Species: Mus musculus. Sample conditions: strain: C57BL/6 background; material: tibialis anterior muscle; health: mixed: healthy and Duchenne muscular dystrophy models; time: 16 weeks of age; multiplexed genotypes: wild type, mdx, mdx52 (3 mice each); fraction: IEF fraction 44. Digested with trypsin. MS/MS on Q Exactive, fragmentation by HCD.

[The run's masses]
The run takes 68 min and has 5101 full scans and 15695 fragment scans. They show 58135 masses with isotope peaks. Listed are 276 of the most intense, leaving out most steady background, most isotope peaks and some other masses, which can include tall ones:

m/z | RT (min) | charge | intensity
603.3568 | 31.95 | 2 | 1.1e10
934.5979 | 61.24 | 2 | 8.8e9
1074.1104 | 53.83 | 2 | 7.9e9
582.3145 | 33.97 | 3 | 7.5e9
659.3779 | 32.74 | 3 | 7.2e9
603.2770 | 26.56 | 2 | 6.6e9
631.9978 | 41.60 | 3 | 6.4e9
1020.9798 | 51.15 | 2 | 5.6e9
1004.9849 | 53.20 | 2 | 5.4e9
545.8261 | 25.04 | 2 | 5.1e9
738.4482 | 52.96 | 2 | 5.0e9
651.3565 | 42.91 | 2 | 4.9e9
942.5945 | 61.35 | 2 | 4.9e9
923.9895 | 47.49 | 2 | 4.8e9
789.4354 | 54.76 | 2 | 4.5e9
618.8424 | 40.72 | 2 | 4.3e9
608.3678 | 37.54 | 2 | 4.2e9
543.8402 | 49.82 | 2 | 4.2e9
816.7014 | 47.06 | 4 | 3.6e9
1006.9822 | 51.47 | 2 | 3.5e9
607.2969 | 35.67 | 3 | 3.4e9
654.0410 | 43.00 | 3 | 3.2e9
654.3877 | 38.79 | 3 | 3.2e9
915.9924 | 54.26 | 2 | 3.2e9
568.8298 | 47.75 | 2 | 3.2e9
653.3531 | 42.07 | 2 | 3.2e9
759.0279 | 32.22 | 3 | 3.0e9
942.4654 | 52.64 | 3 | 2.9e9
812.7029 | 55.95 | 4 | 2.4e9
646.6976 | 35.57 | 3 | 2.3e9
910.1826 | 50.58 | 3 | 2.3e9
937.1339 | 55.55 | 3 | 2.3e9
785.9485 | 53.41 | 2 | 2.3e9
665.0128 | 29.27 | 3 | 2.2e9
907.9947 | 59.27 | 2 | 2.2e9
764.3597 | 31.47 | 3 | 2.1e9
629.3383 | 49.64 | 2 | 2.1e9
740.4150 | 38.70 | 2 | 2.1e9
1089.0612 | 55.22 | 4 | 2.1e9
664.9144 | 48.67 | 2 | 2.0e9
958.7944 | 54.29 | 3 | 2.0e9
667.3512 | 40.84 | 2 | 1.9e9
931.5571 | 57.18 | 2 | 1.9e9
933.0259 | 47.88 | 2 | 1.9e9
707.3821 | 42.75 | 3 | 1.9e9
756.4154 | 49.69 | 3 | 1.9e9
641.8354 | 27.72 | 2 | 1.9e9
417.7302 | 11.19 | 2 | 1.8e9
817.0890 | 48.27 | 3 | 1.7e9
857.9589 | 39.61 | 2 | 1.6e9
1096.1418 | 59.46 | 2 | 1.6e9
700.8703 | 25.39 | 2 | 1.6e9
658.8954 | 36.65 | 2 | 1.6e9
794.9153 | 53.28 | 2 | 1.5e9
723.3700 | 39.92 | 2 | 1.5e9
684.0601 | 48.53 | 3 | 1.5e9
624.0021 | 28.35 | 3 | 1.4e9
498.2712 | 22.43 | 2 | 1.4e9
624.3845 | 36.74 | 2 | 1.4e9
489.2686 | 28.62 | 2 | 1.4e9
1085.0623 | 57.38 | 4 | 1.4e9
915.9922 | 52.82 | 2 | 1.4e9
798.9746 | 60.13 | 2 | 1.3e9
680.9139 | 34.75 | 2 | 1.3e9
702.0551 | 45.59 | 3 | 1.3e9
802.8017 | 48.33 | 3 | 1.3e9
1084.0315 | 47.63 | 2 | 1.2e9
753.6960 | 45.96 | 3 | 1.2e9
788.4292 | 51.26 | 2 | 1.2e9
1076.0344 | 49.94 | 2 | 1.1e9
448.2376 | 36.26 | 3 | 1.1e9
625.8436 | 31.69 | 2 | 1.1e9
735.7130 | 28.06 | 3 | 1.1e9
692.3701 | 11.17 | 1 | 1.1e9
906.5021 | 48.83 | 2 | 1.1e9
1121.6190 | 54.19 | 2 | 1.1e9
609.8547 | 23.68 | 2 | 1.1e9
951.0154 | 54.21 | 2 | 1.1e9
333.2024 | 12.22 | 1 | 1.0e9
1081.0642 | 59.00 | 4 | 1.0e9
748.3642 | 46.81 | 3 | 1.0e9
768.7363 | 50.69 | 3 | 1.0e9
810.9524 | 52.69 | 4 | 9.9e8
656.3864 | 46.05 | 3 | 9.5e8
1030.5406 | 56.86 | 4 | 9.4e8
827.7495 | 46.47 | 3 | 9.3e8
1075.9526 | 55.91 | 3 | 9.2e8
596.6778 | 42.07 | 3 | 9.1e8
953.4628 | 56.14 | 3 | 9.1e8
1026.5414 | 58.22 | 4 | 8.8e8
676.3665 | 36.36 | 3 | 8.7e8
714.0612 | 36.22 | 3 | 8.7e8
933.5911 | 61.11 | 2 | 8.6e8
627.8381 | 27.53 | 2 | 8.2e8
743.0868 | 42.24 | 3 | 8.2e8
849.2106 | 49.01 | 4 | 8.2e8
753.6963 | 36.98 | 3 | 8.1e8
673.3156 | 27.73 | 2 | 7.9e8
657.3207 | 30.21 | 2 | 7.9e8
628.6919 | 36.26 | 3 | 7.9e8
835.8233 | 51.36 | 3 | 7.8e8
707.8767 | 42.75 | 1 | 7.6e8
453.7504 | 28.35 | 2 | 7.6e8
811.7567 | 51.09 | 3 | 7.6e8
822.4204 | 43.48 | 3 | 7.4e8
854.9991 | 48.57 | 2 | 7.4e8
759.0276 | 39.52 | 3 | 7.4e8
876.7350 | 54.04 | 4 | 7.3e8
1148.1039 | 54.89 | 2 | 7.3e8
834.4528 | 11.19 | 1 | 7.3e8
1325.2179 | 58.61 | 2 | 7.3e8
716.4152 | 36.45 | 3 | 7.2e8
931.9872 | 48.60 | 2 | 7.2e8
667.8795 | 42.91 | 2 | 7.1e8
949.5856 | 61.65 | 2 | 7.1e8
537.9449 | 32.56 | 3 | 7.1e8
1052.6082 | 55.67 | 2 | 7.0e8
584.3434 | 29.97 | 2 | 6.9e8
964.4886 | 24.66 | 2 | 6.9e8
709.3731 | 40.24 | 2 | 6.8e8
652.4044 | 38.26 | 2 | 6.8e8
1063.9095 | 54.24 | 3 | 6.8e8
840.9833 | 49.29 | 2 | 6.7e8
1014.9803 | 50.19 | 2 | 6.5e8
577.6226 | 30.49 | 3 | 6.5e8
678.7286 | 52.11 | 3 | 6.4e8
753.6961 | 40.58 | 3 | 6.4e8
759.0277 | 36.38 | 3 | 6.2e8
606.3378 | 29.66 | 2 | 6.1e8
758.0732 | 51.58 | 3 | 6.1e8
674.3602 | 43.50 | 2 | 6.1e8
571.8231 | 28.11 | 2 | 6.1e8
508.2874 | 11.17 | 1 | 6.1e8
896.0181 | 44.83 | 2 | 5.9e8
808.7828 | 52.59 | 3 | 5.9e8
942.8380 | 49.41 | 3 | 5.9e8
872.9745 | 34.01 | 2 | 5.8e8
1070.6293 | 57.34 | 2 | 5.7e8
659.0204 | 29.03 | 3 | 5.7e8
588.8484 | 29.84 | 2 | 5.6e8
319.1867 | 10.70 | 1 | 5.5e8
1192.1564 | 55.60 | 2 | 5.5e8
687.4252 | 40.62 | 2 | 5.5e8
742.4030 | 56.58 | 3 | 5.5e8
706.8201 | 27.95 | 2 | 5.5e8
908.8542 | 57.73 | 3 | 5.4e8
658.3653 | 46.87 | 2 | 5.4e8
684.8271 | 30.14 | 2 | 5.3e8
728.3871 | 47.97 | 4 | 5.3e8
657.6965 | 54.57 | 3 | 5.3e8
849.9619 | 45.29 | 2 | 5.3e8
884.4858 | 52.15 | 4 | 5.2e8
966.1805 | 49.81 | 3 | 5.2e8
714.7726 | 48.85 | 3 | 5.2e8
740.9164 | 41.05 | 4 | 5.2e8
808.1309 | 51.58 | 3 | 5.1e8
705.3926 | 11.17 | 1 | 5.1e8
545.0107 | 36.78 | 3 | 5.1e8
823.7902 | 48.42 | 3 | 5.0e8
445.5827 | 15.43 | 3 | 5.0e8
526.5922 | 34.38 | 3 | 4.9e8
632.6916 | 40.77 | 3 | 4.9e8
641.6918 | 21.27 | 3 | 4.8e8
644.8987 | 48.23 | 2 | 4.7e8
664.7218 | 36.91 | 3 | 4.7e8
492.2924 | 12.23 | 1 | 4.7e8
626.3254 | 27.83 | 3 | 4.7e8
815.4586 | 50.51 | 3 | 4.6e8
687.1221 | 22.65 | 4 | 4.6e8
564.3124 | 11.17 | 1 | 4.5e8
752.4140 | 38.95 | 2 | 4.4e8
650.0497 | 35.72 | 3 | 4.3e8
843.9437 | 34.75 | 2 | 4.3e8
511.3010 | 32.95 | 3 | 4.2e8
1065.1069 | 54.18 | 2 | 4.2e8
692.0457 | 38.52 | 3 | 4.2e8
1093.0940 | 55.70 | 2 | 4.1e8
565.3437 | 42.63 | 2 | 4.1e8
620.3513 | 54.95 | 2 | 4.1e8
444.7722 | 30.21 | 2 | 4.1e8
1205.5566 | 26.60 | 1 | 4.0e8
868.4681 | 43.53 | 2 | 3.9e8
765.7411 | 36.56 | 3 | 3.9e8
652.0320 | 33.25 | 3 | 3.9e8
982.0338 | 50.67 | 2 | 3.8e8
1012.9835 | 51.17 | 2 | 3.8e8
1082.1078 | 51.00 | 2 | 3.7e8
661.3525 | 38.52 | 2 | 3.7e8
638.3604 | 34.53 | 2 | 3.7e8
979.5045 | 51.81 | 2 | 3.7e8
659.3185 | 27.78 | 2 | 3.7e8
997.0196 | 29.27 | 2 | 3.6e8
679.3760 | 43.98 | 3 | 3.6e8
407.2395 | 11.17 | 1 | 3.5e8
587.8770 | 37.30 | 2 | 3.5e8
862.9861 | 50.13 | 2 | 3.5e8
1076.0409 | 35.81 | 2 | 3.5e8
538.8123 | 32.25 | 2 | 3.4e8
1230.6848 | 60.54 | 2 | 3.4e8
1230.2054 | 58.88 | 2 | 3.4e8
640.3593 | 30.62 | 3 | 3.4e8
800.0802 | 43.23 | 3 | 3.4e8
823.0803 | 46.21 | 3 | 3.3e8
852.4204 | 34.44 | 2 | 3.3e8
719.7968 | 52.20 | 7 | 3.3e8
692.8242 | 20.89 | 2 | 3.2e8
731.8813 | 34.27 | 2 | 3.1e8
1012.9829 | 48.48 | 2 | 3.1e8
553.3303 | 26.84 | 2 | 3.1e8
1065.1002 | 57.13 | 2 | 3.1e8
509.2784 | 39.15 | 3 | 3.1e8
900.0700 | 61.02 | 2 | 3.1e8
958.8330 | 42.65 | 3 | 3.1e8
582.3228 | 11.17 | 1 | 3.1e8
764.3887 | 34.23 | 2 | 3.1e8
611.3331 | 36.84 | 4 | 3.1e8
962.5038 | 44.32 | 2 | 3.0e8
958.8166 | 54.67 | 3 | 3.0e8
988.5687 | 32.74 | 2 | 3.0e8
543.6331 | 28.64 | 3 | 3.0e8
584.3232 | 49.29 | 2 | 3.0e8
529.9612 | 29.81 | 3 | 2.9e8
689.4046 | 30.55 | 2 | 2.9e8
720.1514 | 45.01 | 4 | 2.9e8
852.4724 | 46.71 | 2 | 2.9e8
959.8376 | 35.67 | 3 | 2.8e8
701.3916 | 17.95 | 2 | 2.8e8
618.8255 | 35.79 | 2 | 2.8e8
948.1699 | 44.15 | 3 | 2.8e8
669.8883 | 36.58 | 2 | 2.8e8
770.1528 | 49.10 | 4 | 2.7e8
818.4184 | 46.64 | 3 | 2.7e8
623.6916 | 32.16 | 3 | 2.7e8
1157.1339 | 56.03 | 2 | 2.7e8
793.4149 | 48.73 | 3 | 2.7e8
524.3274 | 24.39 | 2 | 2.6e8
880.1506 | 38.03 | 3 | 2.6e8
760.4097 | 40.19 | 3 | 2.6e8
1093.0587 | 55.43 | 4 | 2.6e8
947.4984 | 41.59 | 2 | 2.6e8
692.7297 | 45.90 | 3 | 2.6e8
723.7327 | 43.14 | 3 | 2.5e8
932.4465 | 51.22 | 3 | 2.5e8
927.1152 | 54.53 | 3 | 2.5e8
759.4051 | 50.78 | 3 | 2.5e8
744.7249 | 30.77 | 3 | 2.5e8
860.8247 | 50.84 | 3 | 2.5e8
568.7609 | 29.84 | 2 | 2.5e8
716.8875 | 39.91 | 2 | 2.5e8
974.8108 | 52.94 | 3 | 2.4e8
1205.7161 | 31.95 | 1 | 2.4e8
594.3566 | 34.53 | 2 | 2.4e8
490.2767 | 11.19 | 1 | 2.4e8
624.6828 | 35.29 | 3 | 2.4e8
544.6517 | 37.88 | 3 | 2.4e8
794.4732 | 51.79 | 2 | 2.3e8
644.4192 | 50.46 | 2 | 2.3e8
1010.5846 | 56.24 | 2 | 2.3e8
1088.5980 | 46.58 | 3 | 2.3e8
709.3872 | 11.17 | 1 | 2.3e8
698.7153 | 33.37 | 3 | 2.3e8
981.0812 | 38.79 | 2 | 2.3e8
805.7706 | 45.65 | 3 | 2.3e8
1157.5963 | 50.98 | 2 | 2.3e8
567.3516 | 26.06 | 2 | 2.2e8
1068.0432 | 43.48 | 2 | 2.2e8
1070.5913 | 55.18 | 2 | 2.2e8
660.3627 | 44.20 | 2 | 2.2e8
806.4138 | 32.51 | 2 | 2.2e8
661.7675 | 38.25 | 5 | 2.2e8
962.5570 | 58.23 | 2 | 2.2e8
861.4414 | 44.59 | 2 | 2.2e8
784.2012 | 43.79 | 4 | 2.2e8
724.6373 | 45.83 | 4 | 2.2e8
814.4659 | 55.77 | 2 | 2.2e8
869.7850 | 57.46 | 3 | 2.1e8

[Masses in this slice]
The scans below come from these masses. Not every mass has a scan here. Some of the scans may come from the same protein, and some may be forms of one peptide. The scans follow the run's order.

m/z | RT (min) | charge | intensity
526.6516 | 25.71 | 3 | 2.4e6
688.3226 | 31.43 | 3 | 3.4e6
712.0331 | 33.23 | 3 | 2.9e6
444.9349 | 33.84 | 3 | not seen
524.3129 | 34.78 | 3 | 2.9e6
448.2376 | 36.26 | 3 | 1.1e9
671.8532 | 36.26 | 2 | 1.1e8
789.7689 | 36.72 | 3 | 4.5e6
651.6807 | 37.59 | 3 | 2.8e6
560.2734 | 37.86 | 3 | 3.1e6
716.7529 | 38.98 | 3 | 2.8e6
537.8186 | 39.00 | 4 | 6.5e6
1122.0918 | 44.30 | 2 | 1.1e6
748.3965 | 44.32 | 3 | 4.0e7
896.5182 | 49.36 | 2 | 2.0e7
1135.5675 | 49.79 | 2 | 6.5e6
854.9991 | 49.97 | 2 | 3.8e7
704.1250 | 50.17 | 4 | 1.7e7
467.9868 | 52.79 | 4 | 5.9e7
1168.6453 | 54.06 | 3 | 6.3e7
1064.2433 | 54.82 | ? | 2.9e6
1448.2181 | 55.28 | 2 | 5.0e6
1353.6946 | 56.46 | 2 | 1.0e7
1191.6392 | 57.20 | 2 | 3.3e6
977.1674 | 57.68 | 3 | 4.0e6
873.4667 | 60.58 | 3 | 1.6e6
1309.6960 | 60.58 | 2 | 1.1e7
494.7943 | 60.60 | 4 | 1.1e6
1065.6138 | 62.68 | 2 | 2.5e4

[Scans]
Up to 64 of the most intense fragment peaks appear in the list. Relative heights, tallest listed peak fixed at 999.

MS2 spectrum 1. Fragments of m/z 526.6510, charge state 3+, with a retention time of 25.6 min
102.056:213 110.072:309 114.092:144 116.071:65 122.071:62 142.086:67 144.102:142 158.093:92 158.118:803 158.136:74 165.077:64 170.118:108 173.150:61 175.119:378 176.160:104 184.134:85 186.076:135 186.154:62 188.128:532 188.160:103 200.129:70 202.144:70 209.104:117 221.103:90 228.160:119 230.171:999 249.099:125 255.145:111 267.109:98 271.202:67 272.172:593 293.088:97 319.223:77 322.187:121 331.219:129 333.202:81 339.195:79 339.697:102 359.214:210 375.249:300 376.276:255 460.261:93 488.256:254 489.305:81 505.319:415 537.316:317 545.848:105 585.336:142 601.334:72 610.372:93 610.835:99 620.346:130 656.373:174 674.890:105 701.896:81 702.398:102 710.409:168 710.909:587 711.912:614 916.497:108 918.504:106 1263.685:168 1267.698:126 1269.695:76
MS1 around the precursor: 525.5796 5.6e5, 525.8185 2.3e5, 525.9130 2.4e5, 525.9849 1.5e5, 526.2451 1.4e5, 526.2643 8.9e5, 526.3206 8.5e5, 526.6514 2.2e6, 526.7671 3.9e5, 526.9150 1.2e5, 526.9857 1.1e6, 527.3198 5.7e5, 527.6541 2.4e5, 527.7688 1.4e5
Peptide candidates:
  (tmt)-EEIK(tmt)DEK(tmt) (99%)
Ions assigned:
y1 +K(tmt): 376.276
y2 +E: 505.319
y3 +D: 620.346
y4++ +K(tmt): 489.305
y5++ +I: 545.848
y6++ +E: 610.372
b1 +(tmt)-E: 359.214
b2 +E: 488.256
b5++ +IK(tmt)D: 537.316
a1: 331.219
a2: 460.261
immonium E: 102.056
cleaved tag: 230.171

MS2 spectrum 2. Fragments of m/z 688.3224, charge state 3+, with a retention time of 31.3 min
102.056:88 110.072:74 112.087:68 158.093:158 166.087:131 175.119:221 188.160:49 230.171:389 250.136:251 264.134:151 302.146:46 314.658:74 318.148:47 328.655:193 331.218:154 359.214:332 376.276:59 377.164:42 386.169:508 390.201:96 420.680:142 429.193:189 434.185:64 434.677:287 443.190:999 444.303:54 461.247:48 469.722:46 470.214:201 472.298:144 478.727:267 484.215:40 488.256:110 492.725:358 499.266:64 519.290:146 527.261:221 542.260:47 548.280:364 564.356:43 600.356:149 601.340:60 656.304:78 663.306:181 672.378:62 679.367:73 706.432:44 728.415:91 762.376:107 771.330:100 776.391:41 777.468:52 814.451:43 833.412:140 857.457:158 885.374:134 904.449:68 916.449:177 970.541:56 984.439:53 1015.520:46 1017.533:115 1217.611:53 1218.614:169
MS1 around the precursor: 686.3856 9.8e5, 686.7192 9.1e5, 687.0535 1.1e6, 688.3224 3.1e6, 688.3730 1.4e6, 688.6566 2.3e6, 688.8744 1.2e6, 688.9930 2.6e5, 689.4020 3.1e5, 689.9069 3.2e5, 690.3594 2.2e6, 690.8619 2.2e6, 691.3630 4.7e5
Peptide candidates:
  (tmt)-C(cam)HEDNVVM(ox)AVDSATNR (99%)
Ions assigned:
y1 +R: 175.119
y4 +ATN: 461.247
y5 +S: 548.280
y6 +D: 663.306
y7 +V: 762.376
y8 +A: 833.412
b1 +(tmt)-C(cam): 390.201
b2 +H: 527.261
b2++: 264.134
b3 +E: 656.304
b3++: 328.655
b4 +D: 771.330
b4++: 386.169
b5 +N: 885.374
b5++: 443.190
b6 +V: 984.439
b6++: 492.725
b7++ +V: 542.260
y1-NH3: 158.093
y9-CH4SO: 916.449
y10-CH4SO: 1015.520
b4-H2O++: 377.164
b5-H2O++: 434.185
b5-NH3++: 434.677
b6-NH3++: 484.215
a2: 499.266
internal VM(ox)A: 318.148
immonium E: 102.056
immonium H: 110.072
immonium R-NH3: 112.087
cleaved tag: 230.171
Likely co-fragmented peptide: (tmt)-EIQQELSSGR (2+), giving b2 472.298, y5 519.290, b3 600.356, b4 728.415, y7 776.391, b5 857.457, y8 904.449, b6 970.541, y9 1017.533

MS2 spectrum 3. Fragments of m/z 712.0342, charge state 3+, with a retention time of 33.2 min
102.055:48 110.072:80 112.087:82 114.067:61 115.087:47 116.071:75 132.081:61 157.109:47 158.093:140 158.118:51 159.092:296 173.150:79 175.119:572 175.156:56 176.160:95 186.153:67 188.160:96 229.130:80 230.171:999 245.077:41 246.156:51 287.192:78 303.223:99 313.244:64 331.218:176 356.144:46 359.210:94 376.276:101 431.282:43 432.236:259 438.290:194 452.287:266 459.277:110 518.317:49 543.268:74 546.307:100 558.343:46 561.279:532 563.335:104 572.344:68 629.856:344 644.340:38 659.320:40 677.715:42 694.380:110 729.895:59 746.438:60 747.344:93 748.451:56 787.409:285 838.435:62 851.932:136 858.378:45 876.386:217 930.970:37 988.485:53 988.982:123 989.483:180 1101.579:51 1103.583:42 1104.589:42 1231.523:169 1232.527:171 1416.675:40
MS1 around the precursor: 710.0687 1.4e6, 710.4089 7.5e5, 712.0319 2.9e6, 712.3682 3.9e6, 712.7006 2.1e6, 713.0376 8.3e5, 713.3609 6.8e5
Peptide candidates:
  (tmt)-TQSK(tmt)PE(me)DEADEWAR (85%)
Ions assigned:
y1 +R: 175.119
y2 +A: 246.156
y3 +W: 432.236
y4 +E: 561.279
y6 +AD: 747.344
y7 +E: 876.386
y10 +PE(me)D: 1231.523
b1 +(tmt)-T: 331.218
b2 +Q: 459.277
b3 +S: 546.307
b4++ +K(tmt): 452.287
b6++ +PE(me): 572.344
b7++ +D: 629.856
b8++ +E: 694.380
b9++ +A: 729.895
b10++ +D: 787.409
b11++ +E: 851.932
y1-H2O: 157.109
y1-NH3: 158.093
y2-NH3: 229.130
y4-H2O: 543.268
y7-H2O: 858.378
b6-H2O++: 563.335
a1: 303.223
a2: 431.282
a3: 518.317
internal DE: 245.077
internal PE(me)D: 356.144
immonium E: 102.055
immonium R-NH3: 112.087
immonium W: 159.092
cleaved tag: 230.171
y10 isotope: 1232.527

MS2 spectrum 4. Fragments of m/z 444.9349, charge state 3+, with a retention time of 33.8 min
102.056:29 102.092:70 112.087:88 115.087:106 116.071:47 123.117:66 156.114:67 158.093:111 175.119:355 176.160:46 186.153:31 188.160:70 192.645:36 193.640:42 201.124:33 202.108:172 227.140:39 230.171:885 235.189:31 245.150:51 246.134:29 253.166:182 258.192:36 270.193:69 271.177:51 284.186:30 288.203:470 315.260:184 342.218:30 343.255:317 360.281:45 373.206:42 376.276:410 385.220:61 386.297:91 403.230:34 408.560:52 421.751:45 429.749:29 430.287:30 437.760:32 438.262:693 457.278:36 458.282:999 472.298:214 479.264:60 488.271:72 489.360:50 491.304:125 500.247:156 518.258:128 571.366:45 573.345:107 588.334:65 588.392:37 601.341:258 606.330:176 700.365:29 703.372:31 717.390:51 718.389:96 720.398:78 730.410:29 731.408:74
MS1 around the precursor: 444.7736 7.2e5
Peptide candidates:
  (tmt)-LDLRDDK(tmt) (99%)
Ions assigned:
y1 +K(tmt): 376.276
y2 +D: 491.304
y3 +D: 606.330
y5++ +LR: 438.262
b1 +(tmt)-L: 343.255
b2 +D: 458.282
b3 +L: 571.366
b5++ +RD: 421.751
b6++ +D: 479.264
y4-NH3++: 373.206
y5-NH3++: 429.749
a1: 315.260
a2: 430.287
internal DLR: 385.220
internal DLRD: 500.247
immonium R-NH3: 112.087
cleaved tag: 230.171

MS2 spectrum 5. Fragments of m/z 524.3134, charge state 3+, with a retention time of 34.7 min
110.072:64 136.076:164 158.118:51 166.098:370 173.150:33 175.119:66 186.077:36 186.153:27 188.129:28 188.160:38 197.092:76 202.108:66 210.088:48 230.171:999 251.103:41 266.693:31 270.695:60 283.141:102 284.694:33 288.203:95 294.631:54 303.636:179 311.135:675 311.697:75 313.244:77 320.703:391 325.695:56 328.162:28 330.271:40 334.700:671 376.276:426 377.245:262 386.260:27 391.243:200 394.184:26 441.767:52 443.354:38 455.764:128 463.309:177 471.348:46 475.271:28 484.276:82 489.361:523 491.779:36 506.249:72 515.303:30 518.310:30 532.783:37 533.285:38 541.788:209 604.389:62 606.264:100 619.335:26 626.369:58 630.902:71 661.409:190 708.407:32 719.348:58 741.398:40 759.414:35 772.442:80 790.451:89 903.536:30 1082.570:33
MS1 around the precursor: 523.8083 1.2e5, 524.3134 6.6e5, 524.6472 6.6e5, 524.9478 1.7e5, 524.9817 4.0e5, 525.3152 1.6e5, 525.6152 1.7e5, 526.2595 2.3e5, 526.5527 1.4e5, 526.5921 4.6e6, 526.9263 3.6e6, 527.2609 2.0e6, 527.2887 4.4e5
Peptide candidates:
  (tmt)-TVHTLEQ(deam)RK(tmt) (90%)
Ions assigned:
y1 +K(tmt): 376.276
y2++ +R: 266.693
b4++: 334.700
b5++ +L: 391.243
b6++ +E: 455.764
b4-H2O++: 325.695
prec-H2O+++: 518.310
immonium H: 110.072
cleaved tag: 230.171

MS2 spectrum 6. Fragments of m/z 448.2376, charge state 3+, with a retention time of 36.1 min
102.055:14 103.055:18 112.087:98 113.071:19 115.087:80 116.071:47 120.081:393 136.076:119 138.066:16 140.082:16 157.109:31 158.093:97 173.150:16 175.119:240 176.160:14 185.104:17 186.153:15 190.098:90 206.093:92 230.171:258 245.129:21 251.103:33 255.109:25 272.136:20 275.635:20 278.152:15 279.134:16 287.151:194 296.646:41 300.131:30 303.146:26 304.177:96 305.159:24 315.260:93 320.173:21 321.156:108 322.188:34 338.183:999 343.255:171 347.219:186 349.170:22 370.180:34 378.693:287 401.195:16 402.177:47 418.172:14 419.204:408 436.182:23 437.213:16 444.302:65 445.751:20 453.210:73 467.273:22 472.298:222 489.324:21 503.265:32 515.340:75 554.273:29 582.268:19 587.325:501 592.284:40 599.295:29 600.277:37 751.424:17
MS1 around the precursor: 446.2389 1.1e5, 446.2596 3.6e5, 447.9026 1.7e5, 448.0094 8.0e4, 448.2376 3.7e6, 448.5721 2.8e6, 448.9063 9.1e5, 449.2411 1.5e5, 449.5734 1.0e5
Peptide candidates:
  (tmt)-LEDFRDYR (99%)
Ions assigned:
y1 +R: 175.119
y2 +Y: 338.183
y3 +D: 453.210
y4++ +R: 305.159
y5++ +F: 378.693
b1 +(tmt)-L: 343.255
b2 +E: 472.298
b3 +D: 587.325
b5++ +FR: 445.751
b6++ +D: 503.265
y1-H2O: 157.109
y1-NH3: 158.093
y2-H2O: 320.173
y2-NH3: 321.156
y3-NH3: 436.182
y4-NH3: 592.284
y4-NH3++: 296.646
y5-NH3++: 370.180
a1: 315.260
a2: 444.302
internal RD: 272.136
internal FR: 304.177
internal DFR: 419.204
internal FRDY: 582.268
immonium E: 102.055
immonium R-NH3: 112.087
immonium F: 120.081
immonium Y: 136.076
cleaved tag: 230.171

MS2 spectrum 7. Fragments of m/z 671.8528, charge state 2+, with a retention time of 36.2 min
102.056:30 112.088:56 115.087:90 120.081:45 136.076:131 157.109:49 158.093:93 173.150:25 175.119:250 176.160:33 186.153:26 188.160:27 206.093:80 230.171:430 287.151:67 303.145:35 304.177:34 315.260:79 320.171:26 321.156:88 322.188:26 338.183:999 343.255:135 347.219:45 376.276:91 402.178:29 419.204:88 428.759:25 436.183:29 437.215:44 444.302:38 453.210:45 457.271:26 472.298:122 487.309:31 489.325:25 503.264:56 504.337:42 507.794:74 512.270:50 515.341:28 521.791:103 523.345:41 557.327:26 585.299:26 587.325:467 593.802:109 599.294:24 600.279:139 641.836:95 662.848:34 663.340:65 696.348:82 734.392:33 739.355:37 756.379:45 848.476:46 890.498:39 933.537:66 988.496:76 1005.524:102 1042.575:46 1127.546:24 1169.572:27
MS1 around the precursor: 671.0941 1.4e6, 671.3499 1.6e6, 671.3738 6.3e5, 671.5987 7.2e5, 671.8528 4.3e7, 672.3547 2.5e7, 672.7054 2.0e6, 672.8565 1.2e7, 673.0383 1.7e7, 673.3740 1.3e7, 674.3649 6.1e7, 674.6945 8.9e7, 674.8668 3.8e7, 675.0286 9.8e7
The same neutral mass as scan 6, at another charge and at about the same time. The peaks in common include scan 6's b1, b2, b3, b6++, y1, y2 and y3.
Peptide candidates:
  (tmt)-LEDFRDYR (99%)
Ions assigned:
y1 +R: 175.119
y2 +Y: 338.183
y3 +D: 453.210
y5 +FR: 756.379
b1 +(tmt)-L: 343.255
b2 +E: 472.298
b3 +D: 587.325
b4 +F: 734.392
b5 +R: 890.498
b6 +D: 1005.524
b6++: 503.264
y1-H2O: 157.109
y1-NH3: 158.093
y2-H2O: 320.171
y2-NH3: 321.156
y3-NH3: 436.183
y5-NH3: 739.355
b6-NH3: 988.496
a1: 315.260
a2: 444.302
prec-H2O++: 662.848
prec-NH3++: 663.340
internal FR: 304.177
internal DFR: 419.204
immonium E: 102.056
immonium R-NH3: 112.088
immonium F: 120.081
immonium Y: 136.076
cleaved tag: 230.171

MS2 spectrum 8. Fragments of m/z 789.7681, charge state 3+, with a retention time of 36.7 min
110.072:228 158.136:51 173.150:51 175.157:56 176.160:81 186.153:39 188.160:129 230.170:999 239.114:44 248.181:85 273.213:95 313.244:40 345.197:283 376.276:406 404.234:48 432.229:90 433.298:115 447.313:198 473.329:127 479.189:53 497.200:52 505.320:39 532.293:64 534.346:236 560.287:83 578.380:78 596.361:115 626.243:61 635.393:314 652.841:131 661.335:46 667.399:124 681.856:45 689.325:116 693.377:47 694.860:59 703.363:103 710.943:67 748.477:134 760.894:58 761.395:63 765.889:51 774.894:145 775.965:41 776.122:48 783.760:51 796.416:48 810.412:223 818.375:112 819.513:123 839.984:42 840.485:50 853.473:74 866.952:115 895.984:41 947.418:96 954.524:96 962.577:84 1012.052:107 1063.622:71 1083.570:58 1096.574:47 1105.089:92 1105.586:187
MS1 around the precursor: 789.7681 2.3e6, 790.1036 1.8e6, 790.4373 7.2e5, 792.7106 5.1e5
Peptide candidates:
  (tmt)-DSQEEEK(tmt)TE(me)ALTSAK(tmt) (90%)
Ions assigned:
y1 +K(tmt): 376.276
y2 +A: 447.313
y3 +S: 534.346
y4 +T: 635.393
y5 +L: 748.477
y6 +A: 819.513
y7 +E(me): 962.577
y8 +T: 1063.622
y9++ +K(tmt): 710.943
y11++ +EE: 839.984
y14++ +SQE: 1012.052
b1 +(tmt)-D: 345.197
b2 +S: 432.229
b3 +Q: 560.287
b4 +E: 689.325
b5 +E: 818.375
b6 +E: 947.418
b7++ +K(tmt): 652.841
b8++ +T: 703.363
b9++ +E(me): 774.894
b10++ +A: 810.412
b11++ +L: 866.952
b9-H2O++: 765.889
a2: 404.234
a3: 532.293
a4: 661.335
prec-H2O+++: 783.760
cleaved tag: 230.170
y11++ isotope: 840.485

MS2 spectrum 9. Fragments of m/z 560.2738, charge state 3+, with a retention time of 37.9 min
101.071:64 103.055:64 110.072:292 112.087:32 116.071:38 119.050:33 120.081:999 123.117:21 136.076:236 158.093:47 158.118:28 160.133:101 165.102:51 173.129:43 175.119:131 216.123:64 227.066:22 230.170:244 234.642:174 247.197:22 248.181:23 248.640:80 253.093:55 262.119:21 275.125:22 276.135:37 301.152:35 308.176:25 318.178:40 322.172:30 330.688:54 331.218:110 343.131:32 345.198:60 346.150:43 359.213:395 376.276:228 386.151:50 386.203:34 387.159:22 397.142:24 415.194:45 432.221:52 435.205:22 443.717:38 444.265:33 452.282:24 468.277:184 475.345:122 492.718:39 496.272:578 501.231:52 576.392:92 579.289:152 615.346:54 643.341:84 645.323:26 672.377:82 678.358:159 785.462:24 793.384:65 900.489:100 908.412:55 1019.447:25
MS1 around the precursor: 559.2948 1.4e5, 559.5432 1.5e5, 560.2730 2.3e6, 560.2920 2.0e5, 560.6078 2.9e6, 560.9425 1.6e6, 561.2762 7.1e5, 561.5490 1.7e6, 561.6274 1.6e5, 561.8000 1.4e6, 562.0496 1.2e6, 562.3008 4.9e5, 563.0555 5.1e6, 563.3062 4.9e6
Peptide candidates:
  (tmt)-EHFQDDVFNE(me)R (90%)
Ions assigned:
y1 +R: 175.119
y2 +E(me): 318.178
y3 +N: 432.221
y4 +F: 579.289
y5 +V: 678.358
y6 +D: 793.384
y7 +D: 908.412
b1 +(tmt)-E: 359.213
b2 +H: 496.272
b2++: 248.640
b3 +F: 643.341
b3++: 322.172
b4++ +Q: 386.203
b5++ +D: 443.717
b6++ +D: 501.231
y1-NH3: 158.093
y2-NH3: 301.152
y3-NH3: 415.194
y8-NH3: 1019.447
b5-NH3++: 435.205
b6-NH3++: 492.718
a1: 331.218
a2: 468.277
a3: 615.346
internal FN: 262.119
internal FQ: 276.135
immonium Q: 101.071
immonium H: 110.072
immonium R-NH3: 112.087
immonium F: 120.081
cleaved tag: 230.170

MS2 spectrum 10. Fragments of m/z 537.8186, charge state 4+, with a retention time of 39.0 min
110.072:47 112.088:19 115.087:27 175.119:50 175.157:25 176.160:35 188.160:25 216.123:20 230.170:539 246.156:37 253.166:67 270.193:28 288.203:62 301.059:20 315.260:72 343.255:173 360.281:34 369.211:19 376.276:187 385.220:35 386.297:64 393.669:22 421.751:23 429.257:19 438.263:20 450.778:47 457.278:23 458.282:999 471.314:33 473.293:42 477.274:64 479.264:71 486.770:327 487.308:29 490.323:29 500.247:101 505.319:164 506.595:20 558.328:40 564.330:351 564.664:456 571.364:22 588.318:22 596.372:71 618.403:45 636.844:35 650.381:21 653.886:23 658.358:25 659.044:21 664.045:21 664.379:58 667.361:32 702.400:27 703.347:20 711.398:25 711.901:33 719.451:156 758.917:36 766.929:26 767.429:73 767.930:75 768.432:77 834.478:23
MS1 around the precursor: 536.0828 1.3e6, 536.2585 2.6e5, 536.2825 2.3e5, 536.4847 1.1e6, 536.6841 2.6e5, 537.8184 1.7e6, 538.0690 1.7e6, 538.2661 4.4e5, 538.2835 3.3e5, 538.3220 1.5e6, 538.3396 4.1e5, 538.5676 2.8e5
Relative to scan 4, the neutral mass is about 815.46 Da heavier. The peaks in common include that scan's b1, b2, b3, b5++, b6++ and y1.
Peptide candidates:
  (tmt)-LDLRDDK(tmt)DTIEK(tmt) (99%)
Ions assigned:
y1 +K(tmt): 376.276
y2 +E: 505.319
y2++: 253.166
y3 +I: 618.403
y4 +T: 719.451
y5 +D: 834.478
y6++ +K(tmt): 596.372
y7++ +D: 653.886
y8++ +D: 711.398
y10+++ +LR: 564.330
b1 +(tmt)-L: 343.255
b2 +D: 458.282
b3 +L: 571.364
b5++ +RD: 421.751
b6++ +D: 479.264
b8+++ +K(tmt)D: 477.274
y2-H2O: 487.308
y8-H2O++: 702.400
a1: 315.260
internal LR: 270.193
internal DLR: 385.220
internal DK(tmt): 473.293
internal DLRD: 500.247
internal DDK(tmt): 588.318
internal DDK(tmt)D: 703.347
immonium R-NH3: 112.088
cleaved tag: 230.170
y10+++ isotope: 564.664
y8++ isotope: 711.901

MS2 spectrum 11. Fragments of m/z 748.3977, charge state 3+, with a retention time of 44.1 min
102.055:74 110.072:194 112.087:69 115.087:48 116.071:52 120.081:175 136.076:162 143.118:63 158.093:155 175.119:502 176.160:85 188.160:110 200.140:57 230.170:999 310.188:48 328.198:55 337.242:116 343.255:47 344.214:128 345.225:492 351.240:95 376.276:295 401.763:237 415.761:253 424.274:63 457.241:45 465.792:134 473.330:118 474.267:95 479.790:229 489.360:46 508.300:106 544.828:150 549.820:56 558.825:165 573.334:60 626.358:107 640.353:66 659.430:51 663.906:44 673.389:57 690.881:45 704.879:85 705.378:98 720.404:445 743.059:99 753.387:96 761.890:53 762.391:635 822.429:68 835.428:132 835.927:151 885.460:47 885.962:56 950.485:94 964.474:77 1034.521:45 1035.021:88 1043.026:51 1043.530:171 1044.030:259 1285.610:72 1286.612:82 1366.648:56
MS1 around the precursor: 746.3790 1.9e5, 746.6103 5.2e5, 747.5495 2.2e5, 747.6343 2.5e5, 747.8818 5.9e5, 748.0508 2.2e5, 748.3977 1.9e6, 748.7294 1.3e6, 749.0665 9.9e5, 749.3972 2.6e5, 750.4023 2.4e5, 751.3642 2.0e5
Peptide candidates:
  (tmt)-NK(tmt)EQGTYEDFVEGLR (99%)
Ions assigned:
y1 +R: 175.119
y3 +GL: 345.225
y4 +E: 474.267
y5 +V: 573.334
y6 +F: 720.404
y7 +D: 835.428
y8 +E: 964.474
y11 +GTY: 1285.610
y14++ +K(tmt)EQ: 950.485
b1 +(tmt)-N: 344.214
b2++ +K(tmt): 351.240
b3++ +E: 415.761
b4++ +Q: 479.790
b5++ +G: 508.300
b6++ +T: 558.825
b7++ +Y: 640.353
b8++ +E: 704.879
b9++ +D: 762.391
b10++ +F: 835.927
b11++ +V: 885.460
y1-NH3: 158.093
y3-NH3: 328.198
y4-NH3: 457.241
b6-H2O++: 549.820
b9-H2O++: 753.387
immonium E: 102.055
immonium R-NH3: 112.087
immonium F: 120.081
immonium Y: 136.076
cleaved tag: 230.170
b8++ isotope: 705.378
b11++ isotope: 885.962
y11 isotope: 1286.612

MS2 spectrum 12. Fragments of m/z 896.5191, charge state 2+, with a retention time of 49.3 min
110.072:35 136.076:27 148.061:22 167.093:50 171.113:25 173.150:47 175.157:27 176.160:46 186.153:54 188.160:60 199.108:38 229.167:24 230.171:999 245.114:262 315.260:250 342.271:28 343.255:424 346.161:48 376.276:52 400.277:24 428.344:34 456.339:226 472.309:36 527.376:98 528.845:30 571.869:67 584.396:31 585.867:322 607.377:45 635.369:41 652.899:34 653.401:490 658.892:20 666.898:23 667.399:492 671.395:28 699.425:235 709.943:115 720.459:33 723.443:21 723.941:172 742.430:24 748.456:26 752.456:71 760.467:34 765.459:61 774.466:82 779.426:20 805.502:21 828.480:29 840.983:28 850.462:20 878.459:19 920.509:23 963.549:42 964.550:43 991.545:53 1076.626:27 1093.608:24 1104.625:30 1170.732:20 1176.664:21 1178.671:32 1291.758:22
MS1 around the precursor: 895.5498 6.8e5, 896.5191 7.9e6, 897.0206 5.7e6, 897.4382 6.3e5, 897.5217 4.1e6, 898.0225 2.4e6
Peptide candidates:
  (tmt)-ILAGDK(tmt)NYITPE (99%)
Ions assigned:
y1 +E: 148.061
y2 +P: 245.114
y3 +T: 346.161
y7: 1093.608
b1 +(tmt)-I: 343.255
b2 +L: 456.339
b3 +A: 527.376
b4 +G: 584.396
b5 +D: 699.425
b6++ +K(tmt): 528.845
b7 +N: 1170.732
b7++: 585.867
b8++ +Y: 667.399
b9++ +I: 723.941
b10++ +T: 774.466
b8-NH3++: 658.892
b10-H2O++: 765.459
a1: 315.260
a2: 428.344
internal TP-CO: 171.113
internal TP: 199.108
internal K(tmt)N: 472.309
internal K(tmt)NY: 635.369
internal K(tmt)NYI: 748.456
immonium Y: 136.076
cleaved tag: 230.171

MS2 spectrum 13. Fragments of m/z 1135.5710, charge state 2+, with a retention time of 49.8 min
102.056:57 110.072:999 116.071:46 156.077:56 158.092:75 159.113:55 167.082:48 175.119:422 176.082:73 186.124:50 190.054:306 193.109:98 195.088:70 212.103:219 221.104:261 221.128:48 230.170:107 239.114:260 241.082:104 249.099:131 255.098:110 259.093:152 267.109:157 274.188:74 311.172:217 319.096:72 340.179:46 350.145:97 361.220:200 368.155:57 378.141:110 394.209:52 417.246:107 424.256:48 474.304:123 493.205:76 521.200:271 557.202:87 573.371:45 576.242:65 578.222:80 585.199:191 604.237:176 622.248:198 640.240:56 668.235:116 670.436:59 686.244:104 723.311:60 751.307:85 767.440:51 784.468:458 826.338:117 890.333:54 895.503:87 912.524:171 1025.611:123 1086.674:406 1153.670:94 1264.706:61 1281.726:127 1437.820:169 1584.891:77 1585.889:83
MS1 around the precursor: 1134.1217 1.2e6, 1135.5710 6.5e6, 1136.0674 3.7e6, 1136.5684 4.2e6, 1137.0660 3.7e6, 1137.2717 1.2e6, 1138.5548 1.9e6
Peptide candidates:
  (ac)-M(ox)EEHTFGVQQIQPNVISVR (99%)
Ions assigned:
y1 +R: 175.119
y2 +V: 274.188
y3 +S: 361.220
y4 +I: 474.304
y5 +V: 573.371
y7 +PN: 784.468
y8 +Q: 912.524
y9 +I: 1025.611
y10 +Q: 1153.670
y11 +Q: 1281.726
y13 +GV: 1437.820
y14 +F: 1584.891
b1 +(ac)-M(ox): 190.054
b2 +E: 319.096
b4 +EH: 585.199
b5 +T: 686.244
b7 +FG: 890.333
y1-NH3: 158.092
y7-NH3: 767.440
y8-NH3: 895.503
y11-NH3: 1264.706
b2-CH4SO: 255.098
b4-CH4SO: 521.200
b5-CH4SO: 622.248
b5-H2O: 668.235
b7-CH4SO: 826.338
a4: 557.202
internal PN: 212.103
internal HT-H2O: 221.104
internal HT: 239.114
internal EE-H2O: 241.082
internal EH-H2O: 249.099
internal EE: 259.093
internal EH: 267.109
internal PNV: 311.172
internal EHT-H2O: 350.145
internal EHT: 368.155
internal PNVI: 424.256
immonium E: 102.056
immonium H: 110.072
y14 isotope: 1585.889

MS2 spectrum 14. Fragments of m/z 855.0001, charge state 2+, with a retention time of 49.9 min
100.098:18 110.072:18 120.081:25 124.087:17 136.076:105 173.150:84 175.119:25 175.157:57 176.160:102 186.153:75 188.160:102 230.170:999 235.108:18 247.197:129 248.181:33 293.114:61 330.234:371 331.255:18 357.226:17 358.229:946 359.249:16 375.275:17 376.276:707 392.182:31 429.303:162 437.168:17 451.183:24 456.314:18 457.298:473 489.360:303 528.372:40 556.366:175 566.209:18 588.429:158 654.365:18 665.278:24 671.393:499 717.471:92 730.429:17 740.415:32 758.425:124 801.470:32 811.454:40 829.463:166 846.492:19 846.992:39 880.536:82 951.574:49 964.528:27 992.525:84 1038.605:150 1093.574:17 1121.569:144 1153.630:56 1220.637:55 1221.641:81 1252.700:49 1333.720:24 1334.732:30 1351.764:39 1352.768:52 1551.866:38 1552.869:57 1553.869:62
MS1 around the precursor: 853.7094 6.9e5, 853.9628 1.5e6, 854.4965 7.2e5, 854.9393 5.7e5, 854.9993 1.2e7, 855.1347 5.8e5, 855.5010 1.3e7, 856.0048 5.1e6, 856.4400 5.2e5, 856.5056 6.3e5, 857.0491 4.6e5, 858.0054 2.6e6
Peptide candidates:
  (tmt)-QVVDSAYEVIK(tmt) (99%)
Ions assigned:
y1 +K(tmt): 376.276
y2 +I: 489.360
y3 +V: 588.429
y4 +E: 717.471
y5 +Y: 880.536
y6 +A: 951.574
y7 +S: 1038.605
y8 +D: 1153.630
y9 +V: 1252.700
y10 +V: 1351.764
b1 +(tmt)-Q: 358.229
b2 +V: 457.298
b3 +V: 556.366
b4 +D: 671.393
b5 +S: 758.425
b6 +A: 829.463
b7 +Y: 992.525
b8 +E: 1121.569
b9 +V: 1220.637
b10 +I: 1333.720
y1-NH3: 359.249
y10-NH3: 1334.732
b4-NH3: 654.365
b5-H2O: 740.415
b6-H2O: 811.454
a1: 330.234
a2: 429.303
a3: 528.372
a5: 730.429
a6: 801.470
a7: 964.528
a8: 1093.574
prec-NH3++: 846.492
internal AY: 235.108
internal YE: 293.114
internal YEV: 392.182
internal DSAY: 437.168
internal SAYE: 451.183
immonium Y: 136.076
cleaved tag: 230.170
prec-NH3++ isotope: 846.992
b9 isotope: 1221.641
y10 isotope: 1352.768

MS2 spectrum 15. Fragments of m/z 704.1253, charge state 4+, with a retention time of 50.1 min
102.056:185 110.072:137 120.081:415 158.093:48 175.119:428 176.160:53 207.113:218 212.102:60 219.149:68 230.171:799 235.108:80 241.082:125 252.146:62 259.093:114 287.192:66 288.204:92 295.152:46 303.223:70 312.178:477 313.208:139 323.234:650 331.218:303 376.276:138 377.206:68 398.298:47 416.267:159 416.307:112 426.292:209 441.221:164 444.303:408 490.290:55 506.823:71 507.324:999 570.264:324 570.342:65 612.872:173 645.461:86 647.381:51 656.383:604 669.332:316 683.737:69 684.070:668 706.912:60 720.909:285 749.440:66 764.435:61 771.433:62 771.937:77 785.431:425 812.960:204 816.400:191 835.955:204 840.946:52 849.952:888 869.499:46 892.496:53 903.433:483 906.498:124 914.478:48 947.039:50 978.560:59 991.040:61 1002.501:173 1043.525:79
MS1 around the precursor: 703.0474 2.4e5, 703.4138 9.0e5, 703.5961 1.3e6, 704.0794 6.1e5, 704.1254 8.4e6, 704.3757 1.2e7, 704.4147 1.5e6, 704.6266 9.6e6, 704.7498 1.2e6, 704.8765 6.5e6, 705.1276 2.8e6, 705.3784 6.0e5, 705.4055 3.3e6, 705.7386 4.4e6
Peptide candidates:
  (tmt)-TIPDK(tmt)PNSEEEIVSFVEEHR (99%)
Ions assigned:
y1 +R: 175.119
y2 +H: 312.178
y3 +E: 441.221
y4 +E: 570.264
y5 +V: 669.332
y6 +F: 816.400
y7 +S: 903.433
y8 +V: 1002.501
b1 +(tmt)-T: 331.218
b2 +I: 444.303
b4 +PD: 656.383
b5++ +K(tmt): 507.324
b7++ +PN: 612.872
b9++ +SE: 720.909
b10++ +E: 785.431
b11++ +E: 849.952
b12++ +I: 906.498
y1-NH3: 158.093
y2-NH3: 295.152
b2-H2O: 426.292
b8-H2O++: 647.381
b11-H2O++: 840.946
b14-NH3++: 991.040
a1: 303.223
a2: 416.307
internal SF-CO: 207.113
internal PN: 212.102
internal SF: 235.108
internal EE-H2O: 241.082
internal EE: 259.093
internal PDK(tmt): 570.342
immonium E: 102.056
immonium H: 110.072
immonium F: 120.081
cleaved tag: 230.171

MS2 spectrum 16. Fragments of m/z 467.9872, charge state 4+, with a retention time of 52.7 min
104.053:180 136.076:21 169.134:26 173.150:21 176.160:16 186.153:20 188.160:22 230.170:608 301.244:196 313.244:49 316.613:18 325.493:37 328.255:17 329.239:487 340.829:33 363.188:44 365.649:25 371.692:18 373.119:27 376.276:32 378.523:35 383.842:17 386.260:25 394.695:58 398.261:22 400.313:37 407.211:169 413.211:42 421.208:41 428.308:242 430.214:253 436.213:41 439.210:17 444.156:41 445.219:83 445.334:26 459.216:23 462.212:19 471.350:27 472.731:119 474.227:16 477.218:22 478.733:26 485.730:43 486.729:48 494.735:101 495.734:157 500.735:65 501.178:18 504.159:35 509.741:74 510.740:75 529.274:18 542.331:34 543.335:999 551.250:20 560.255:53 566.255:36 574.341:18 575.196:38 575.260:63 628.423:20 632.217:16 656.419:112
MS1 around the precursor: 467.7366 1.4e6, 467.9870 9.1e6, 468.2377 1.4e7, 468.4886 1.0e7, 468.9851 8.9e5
Peptide candidates: no confident match

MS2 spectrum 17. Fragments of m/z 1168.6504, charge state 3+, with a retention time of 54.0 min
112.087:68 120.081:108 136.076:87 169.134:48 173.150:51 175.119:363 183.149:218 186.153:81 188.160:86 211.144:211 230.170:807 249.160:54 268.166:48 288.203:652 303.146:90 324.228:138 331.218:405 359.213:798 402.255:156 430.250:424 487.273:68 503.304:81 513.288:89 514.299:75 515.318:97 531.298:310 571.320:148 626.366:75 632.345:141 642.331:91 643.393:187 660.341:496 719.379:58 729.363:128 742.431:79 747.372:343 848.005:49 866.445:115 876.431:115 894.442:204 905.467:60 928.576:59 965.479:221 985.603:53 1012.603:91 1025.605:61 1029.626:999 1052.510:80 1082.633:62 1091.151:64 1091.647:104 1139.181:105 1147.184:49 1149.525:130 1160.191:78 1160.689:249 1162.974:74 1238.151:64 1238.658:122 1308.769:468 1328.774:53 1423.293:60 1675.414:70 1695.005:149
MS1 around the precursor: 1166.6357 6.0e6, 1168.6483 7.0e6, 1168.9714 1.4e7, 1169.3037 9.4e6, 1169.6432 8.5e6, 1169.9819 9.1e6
Peptide candidates:
  (tmt)-EATESFASDPILYRPVAVALDTK(tmt)GPEIR (99%)
Ions assigned:
y1 +R: 175.119
y2 +I: 288.203
y4 +PE: 514.299
y5 +G: 571.320
y6 +K(tmt): 928.576
y7 +T: 1029.626
y7++: 515.318
y10 +ALD: 1328.774
y14: 1695.005
y14++: 848.005
b1 +(tmt)-E: 359.213
b2 +A: 430.250
b3 +T: 531.298
b4 +E: 660.341
b5 +S: 747.372
b6 +F: 894.442
b7 +A: 965.479
b8 +S: 1052.510
b14++: 905.467
b21++: 1238.151
y7-NH3: 1012.603
y19-H2O++: 1160.191
y19-NH3++: 1160.689
b3-H2O: 513.288
b4-H2O: 642.331
b5-H2O: 729.363
b6-H2O: 876.431
b9-H2O: 1149.525
a1: 331.218
a2: 402.255
a3: 503.304
a4: 632.345
a5: 719.379
a6: 866.445
prec-NH3+++: 1162.974
internal PI-CO: 183.149
internal PI: 211.144
internal PVA: 268.166
internal PIL: 324.228
internal PILYR: 643.393
immonium R-NH3: 112.087
immonium F: 120.081
immonium Y: 136.076
cleaved tag: 230.170
b21++ isotope: 1238.658

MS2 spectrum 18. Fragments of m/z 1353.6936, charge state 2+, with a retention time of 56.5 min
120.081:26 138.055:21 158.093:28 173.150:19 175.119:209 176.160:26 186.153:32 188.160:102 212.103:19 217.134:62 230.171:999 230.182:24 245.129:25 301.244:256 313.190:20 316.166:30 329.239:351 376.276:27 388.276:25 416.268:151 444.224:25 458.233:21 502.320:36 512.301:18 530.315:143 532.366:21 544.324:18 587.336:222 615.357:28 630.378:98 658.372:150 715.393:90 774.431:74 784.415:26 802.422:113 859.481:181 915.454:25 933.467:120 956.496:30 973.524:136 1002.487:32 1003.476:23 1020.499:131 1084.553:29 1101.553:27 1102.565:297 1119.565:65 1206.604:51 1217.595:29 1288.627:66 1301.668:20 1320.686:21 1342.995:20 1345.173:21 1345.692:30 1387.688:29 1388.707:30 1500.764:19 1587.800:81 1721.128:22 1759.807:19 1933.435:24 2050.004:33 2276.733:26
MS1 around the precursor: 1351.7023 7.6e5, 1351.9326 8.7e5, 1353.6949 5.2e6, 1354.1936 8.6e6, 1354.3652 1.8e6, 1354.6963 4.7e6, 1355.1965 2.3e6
Peptide candidates:
  (tmt)-VSNGAGSMSVSLVADENPFAQGALR (99%)
Ions assigned:
y1 +R: 175.119
y5: 544.324
y6 +A: 615.357
y8 +PF: 859.481
y9 +N: 973.524
y10 +E: 1102.565
y11 +D: 1217.595
y12 +A: 1288.627
y13 +V: 1387.688
y14 +L: 1500.764
y15 +S: 1587.800
b1 +(tmt)-V: 329.239
b2 +S: 416.268
b3 +N: 530.315
b4 +G: 587.336
b5 +A: 658.372
b6 +G: 715.393
b7 +S: 802.422
b8 +M: 933.467
b9 +S: 1020.499
b10 +V: 1119.565
b11 +S: 1206.604
y1-NH3: 158.093
y9-NH3: 956.496
y10-H2O: 1084.553
b3-H2O: 512.301
b7-H2O: 784.415
b8-H2O: 915.454
b9-H2O: 1002.487
b9-NH3: 1003.476
b10-H2O: 1101.553
b12-H2O: 1301.668
a1: 301.244
a2: 388.276
a3: 502.320
a5: 630.378
a7: 774.431
prec-NH3++: 1345.173
internal NP: 212.103
internal PF-CO: 217.134
internal PF: 245.129
internal PFA: 316.166
internal PFAQ: 444.224
immonium F: 120.081
cleaved tag: 230.171

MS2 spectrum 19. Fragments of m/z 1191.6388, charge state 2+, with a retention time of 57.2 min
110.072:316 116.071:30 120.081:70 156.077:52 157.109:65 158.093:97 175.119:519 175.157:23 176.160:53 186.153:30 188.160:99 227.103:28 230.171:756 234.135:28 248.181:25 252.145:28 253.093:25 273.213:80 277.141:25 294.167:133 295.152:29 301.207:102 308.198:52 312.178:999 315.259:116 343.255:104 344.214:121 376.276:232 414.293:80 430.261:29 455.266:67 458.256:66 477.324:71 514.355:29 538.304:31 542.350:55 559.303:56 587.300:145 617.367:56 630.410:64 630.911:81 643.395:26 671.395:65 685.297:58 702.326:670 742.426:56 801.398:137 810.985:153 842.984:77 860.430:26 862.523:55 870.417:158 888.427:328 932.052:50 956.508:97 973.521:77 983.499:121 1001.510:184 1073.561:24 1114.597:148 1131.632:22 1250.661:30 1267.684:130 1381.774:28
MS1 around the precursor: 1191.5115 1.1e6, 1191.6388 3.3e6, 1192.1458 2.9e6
Peptide candidates:
  (tmt)-NNEDVSIIPPLFTVSVDHR selected as M+1 (99%)
Ions assigned:
y1 +R: 175.119
y2 +H: 312.178
y11: 1267.684
b1 +(tmt)-N: 344.214
b2 +N: 458.256
b3 +E: 587.300
b4 +D: 702.326
b5 +V: 801.398
b6 +S: 888.427
b7 +I: 1001.510
b8 +I: 1114.597
y1-H2O: 157.109
y1-NH3: 158.093
y2-H2O: 294.167
y2-NH3: 295.152
y11-NH3: 1250.661
b4-NH3: 685.297
b6-H2O: 870.417
b7-H2O: 983.499
a2: 430.261
a3: 559.303
a6: 860.430
a7: 973.521
internal DH: 253.093
internal IPP: 308.198
internal PPLF: 455.266
immonium H: 110.072
immonium F: 120.081
cleaved tag: 230.171

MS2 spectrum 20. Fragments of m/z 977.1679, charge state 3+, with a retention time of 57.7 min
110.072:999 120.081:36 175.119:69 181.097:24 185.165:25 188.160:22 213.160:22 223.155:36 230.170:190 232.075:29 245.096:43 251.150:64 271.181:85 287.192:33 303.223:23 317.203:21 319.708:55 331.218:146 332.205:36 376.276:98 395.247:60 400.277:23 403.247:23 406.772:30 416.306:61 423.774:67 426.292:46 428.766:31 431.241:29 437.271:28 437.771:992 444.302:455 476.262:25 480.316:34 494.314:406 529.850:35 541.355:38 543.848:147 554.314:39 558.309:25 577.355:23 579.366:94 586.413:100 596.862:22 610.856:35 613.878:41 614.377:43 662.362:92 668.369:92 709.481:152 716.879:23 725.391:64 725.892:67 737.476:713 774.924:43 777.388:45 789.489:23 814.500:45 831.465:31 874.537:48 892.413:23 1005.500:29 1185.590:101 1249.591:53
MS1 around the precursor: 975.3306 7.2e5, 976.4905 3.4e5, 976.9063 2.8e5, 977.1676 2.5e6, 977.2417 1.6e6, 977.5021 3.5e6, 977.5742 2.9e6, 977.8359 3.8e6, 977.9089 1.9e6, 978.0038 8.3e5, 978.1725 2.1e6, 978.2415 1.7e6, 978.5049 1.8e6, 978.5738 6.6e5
Peptide candidates:
  (tmt)-TLPPVHLVAC(cam)ALDPM(ox)LDDSVM(ox)FAR (90%)
Ions assigned:
y1 +R: 175.119
b1 +(tmt)-T: 331.218
b2 +L: 444.302
b3 +P: 541.355
b5 +PV: 737.476
b6 +H: 874.537
b6++: 437.771
b7++ +L: 494.314
b8++ +V: 543.848
b9++ +A: 579.366
y4-CH4SO: 476.262
y6-CH4SO: 662.362
y7-CH4SO: 777.388
y8-CH4SO: 892.413
y9-CH4SO: 1005.500
y11-CH4SO: 1249.591
b2-H2O: 426.292
b6-H2O++: 428.766
a1: 303.223
a2: 416.306
a5: 709.481
internal LV-CO: 185.165
internal LV: 213.160
internal HL-CO: 223.155
internal AC(cam): 232.075
internal PM(ox): 245.096
internal HL: 251.150
internal PPVH: 431.241
immonium H: 110.072
immonium F: 120.081
cleaved tag: 230.170

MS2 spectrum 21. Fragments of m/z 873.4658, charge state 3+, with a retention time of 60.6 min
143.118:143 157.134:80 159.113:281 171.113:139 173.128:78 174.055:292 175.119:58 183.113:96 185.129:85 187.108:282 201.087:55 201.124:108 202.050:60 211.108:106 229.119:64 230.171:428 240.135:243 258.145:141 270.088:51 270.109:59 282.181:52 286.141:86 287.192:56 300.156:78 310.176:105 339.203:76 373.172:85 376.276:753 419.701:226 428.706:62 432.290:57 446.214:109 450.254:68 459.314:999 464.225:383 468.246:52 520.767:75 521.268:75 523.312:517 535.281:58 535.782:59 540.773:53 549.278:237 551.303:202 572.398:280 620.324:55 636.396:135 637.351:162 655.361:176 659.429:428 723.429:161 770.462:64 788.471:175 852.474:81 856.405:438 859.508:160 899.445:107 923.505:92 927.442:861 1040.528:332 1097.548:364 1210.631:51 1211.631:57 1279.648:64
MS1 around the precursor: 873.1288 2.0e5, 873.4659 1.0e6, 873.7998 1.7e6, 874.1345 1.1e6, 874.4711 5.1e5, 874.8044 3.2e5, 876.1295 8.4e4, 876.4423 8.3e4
Peptide candidates:
  (tmt)-GYTSW(diox)AIGLSVADLAESIM(ox)K(tmt) (90%)
Ions assigned:
y1 +K(tmt): 376.276
y2 +M(ox): 523.312
y3 +I: 636.396
y4 +S: 723.429
y5 +E: 852.474
y6 +A: 923.505
b1 +(tmt)-G: 287.192
b2 +Y: 450.254
b3 +T: 551.303
b5 +SW(diox): 856.405
b6 +A: 927.442
b7 +I: 1040.528
b8 +G: 1097.548
b9 +L: 1210.631
y2-CH4SO: 459.314
y3-CH4SO: 572.398
y4-CH4SO: 659.429
y5-CH4SO: 788.471
y6-CH4SO: 859.508
b4-H2O: 620.324
b10-H2O: 1279.648
a6: 899.445
internal GLS-H2O: 240.135
internal GLS: 258.145
internal VAD: 286.141
internal ADL: 300.156
internal SVAD: 373.172
cleaved tag: 230.171
b9 isotope: 1211.631

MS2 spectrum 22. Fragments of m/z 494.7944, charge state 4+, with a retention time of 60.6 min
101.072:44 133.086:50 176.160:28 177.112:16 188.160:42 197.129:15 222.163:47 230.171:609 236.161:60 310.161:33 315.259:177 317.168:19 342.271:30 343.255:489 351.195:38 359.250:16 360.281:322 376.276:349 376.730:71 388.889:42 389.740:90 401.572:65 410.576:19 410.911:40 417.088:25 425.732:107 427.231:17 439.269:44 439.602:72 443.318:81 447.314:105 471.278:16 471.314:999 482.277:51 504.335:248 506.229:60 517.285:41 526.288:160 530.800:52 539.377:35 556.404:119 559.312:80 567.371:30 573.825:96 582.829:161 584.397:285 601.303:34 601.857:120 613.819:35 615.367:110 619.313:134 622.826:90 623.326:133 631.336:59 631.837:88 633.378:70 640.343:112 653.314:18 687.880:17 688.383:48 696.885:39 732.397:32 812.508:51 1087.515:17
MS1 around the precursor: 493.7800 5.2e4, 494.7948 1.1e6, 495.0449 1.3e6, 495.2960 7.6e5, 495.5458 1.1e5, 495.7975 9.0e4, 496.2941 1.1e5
Peptide candidates: unidentified

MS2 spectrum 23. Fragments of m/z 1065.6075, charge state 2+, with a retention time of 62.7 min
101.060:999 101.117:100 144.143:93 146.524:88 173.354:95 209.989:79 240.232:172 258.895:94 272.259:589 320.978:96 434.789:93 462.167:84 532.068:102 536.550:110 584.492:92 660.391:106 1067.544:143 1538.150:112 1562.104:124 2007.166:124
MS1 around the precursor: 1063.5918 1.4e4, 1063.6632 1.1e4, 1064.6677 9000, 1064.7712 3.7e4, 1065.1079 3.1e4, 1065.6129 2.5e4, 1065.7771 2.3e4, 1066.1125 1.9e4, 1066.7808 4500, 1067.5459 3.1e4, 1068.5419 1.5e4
Peptide candidates: not identified

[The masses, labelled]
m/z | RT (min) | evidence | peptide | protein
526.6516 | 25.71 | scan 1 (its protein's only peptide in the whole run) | (tmt)-EEIK(tmt)DEK(tmt) | Cald1 (rests on one peptide)
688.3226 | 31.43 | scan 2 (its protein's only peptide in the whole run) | (tmt)-C(cam)HEDNVVM(ox)AVDSATNR | Eif2b5 (rests on one peptide)
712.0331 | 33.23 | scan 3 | (tmt)-TQSK(tmt)PE(me)DEADEWAR | Ldb3 (or a close relative)
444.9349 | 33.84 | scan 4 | (tmt)-LDLRDDK(tmt) | Rac1 (or a close relative)
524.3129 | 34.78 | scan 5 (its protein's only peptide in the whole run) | (tmt)-TVHTLEQ(deam)RK(tmt) | Hectd4 (rests on one peptide)
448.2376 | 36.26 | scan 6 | (tmt)-LEDFRDYR | Actn3 (or a close relative)
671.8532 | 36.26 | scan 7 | (tmt)-LEDFRDYR | Actn3 (or a close relative)
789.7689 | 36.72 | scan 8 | (tmt)-DSQEEEK(tmt)TE(me)ALTSAK(tmt) | Gsn
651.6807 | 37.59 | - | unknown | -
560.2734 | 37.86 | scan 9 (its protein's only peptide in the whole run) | (tmt)-EHFQDDVFNE(me)R | Nampt (rests on one peptide)
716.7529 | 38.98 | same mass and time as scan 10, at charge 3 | (tmt)-LDLRDDK(tmt)DTIEK(tmt) | Rac1 (or a close relative)
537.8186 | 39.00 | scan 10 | (tmt)-LDLRDDK(tmt)DTIEK(tmt) | Rac1 (or a close relative)
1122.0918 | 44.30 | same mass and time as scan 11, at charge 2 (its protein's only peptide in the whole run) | (tmt)-NK(tmt)EQGTYEDFVEGLR | Myl4 (rests on one peptide)
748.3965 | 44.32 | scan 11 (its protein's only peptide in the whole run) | (tmt)-NK(tmt)EQGTYEDFVEGLR | Myl4 (rests on one peptide)
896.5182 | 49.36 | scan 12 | (tmt)-ILAGDK(tmt)NYITPE | Actn3
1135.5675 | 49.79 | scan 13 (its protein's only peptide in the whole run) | (ac)-M(ox)EEHTFGVQQIQPNVISVR | Nos1 (rests on one peptide)
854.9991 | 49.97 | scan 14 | (tmt)-QVVDSAYEVIK(tmt) | Ldha
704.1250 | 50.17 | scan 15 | (tmt)-TIPDK(tmt)PNSEEEIVSFVEEHR | Casq1
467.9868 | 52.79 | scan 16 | unknown | -
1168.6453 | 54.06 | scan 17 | (tmt)-EATESFASDPILYRPVAVALDTK(tmt)GPEIR | Pkm
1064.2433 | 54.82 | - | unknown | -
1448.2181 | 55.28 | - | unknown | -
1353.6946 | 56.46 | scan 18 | (tmt)-VSNGAGSMSVSLVADENPFAQGALR | Gsn
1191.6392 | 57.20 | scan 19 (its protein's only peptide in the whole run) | (tmt)-NNEDVSIIPPLFTVSVDHR selected as M+1 | Ssr4 (rests on one peptide)
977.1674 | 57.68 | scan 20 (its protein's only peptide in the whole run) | (tmt)-TLPPVHLVAC(cam)ALDPM(ox)LDDSVM(ox)FAR | Lipe (rests on one peptide)
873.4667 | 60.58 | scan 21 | (tmt)-GYTSW(diox)AIGLSVADLAESIM(ox)K(tmt) | Ldha
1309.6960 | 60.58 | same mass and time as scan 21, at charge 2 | (tmt)-GYTSW(diox)AIGLSVADLAESIM(ox)K(tmt) | Ldha
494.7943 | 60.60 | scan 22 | unknown | -
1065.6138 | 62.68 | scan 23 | unknown | -

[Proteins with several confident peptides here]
- Scans 4 and 10: 2 peptides of Ras-related C3 botulinum toxin substrate 1 (Rac1, P63001). These scans cover residues 117-128 of its 192 residues. Each could also come from a close relative.
- Scans 6, 7 and 12: 2 peptides of Alpha-actinin-3 (Actn3, O88990). These scans cover residues 326-333 and 843-854 of its 900 residues. 1 of the peptides could also come from a close relative.
- Scans 8 and 18: 2 peptides of Gelsolin (Gsn, P13020). These scans cover residues 301-325 and 712-726 of its 780 residues.
- Scans 14 and 21: 2 peptides of L-lactate dehydrogenase A chain (Ldha, P06151). These scans cover residues 233-243 and 246-265 of its 332 residues.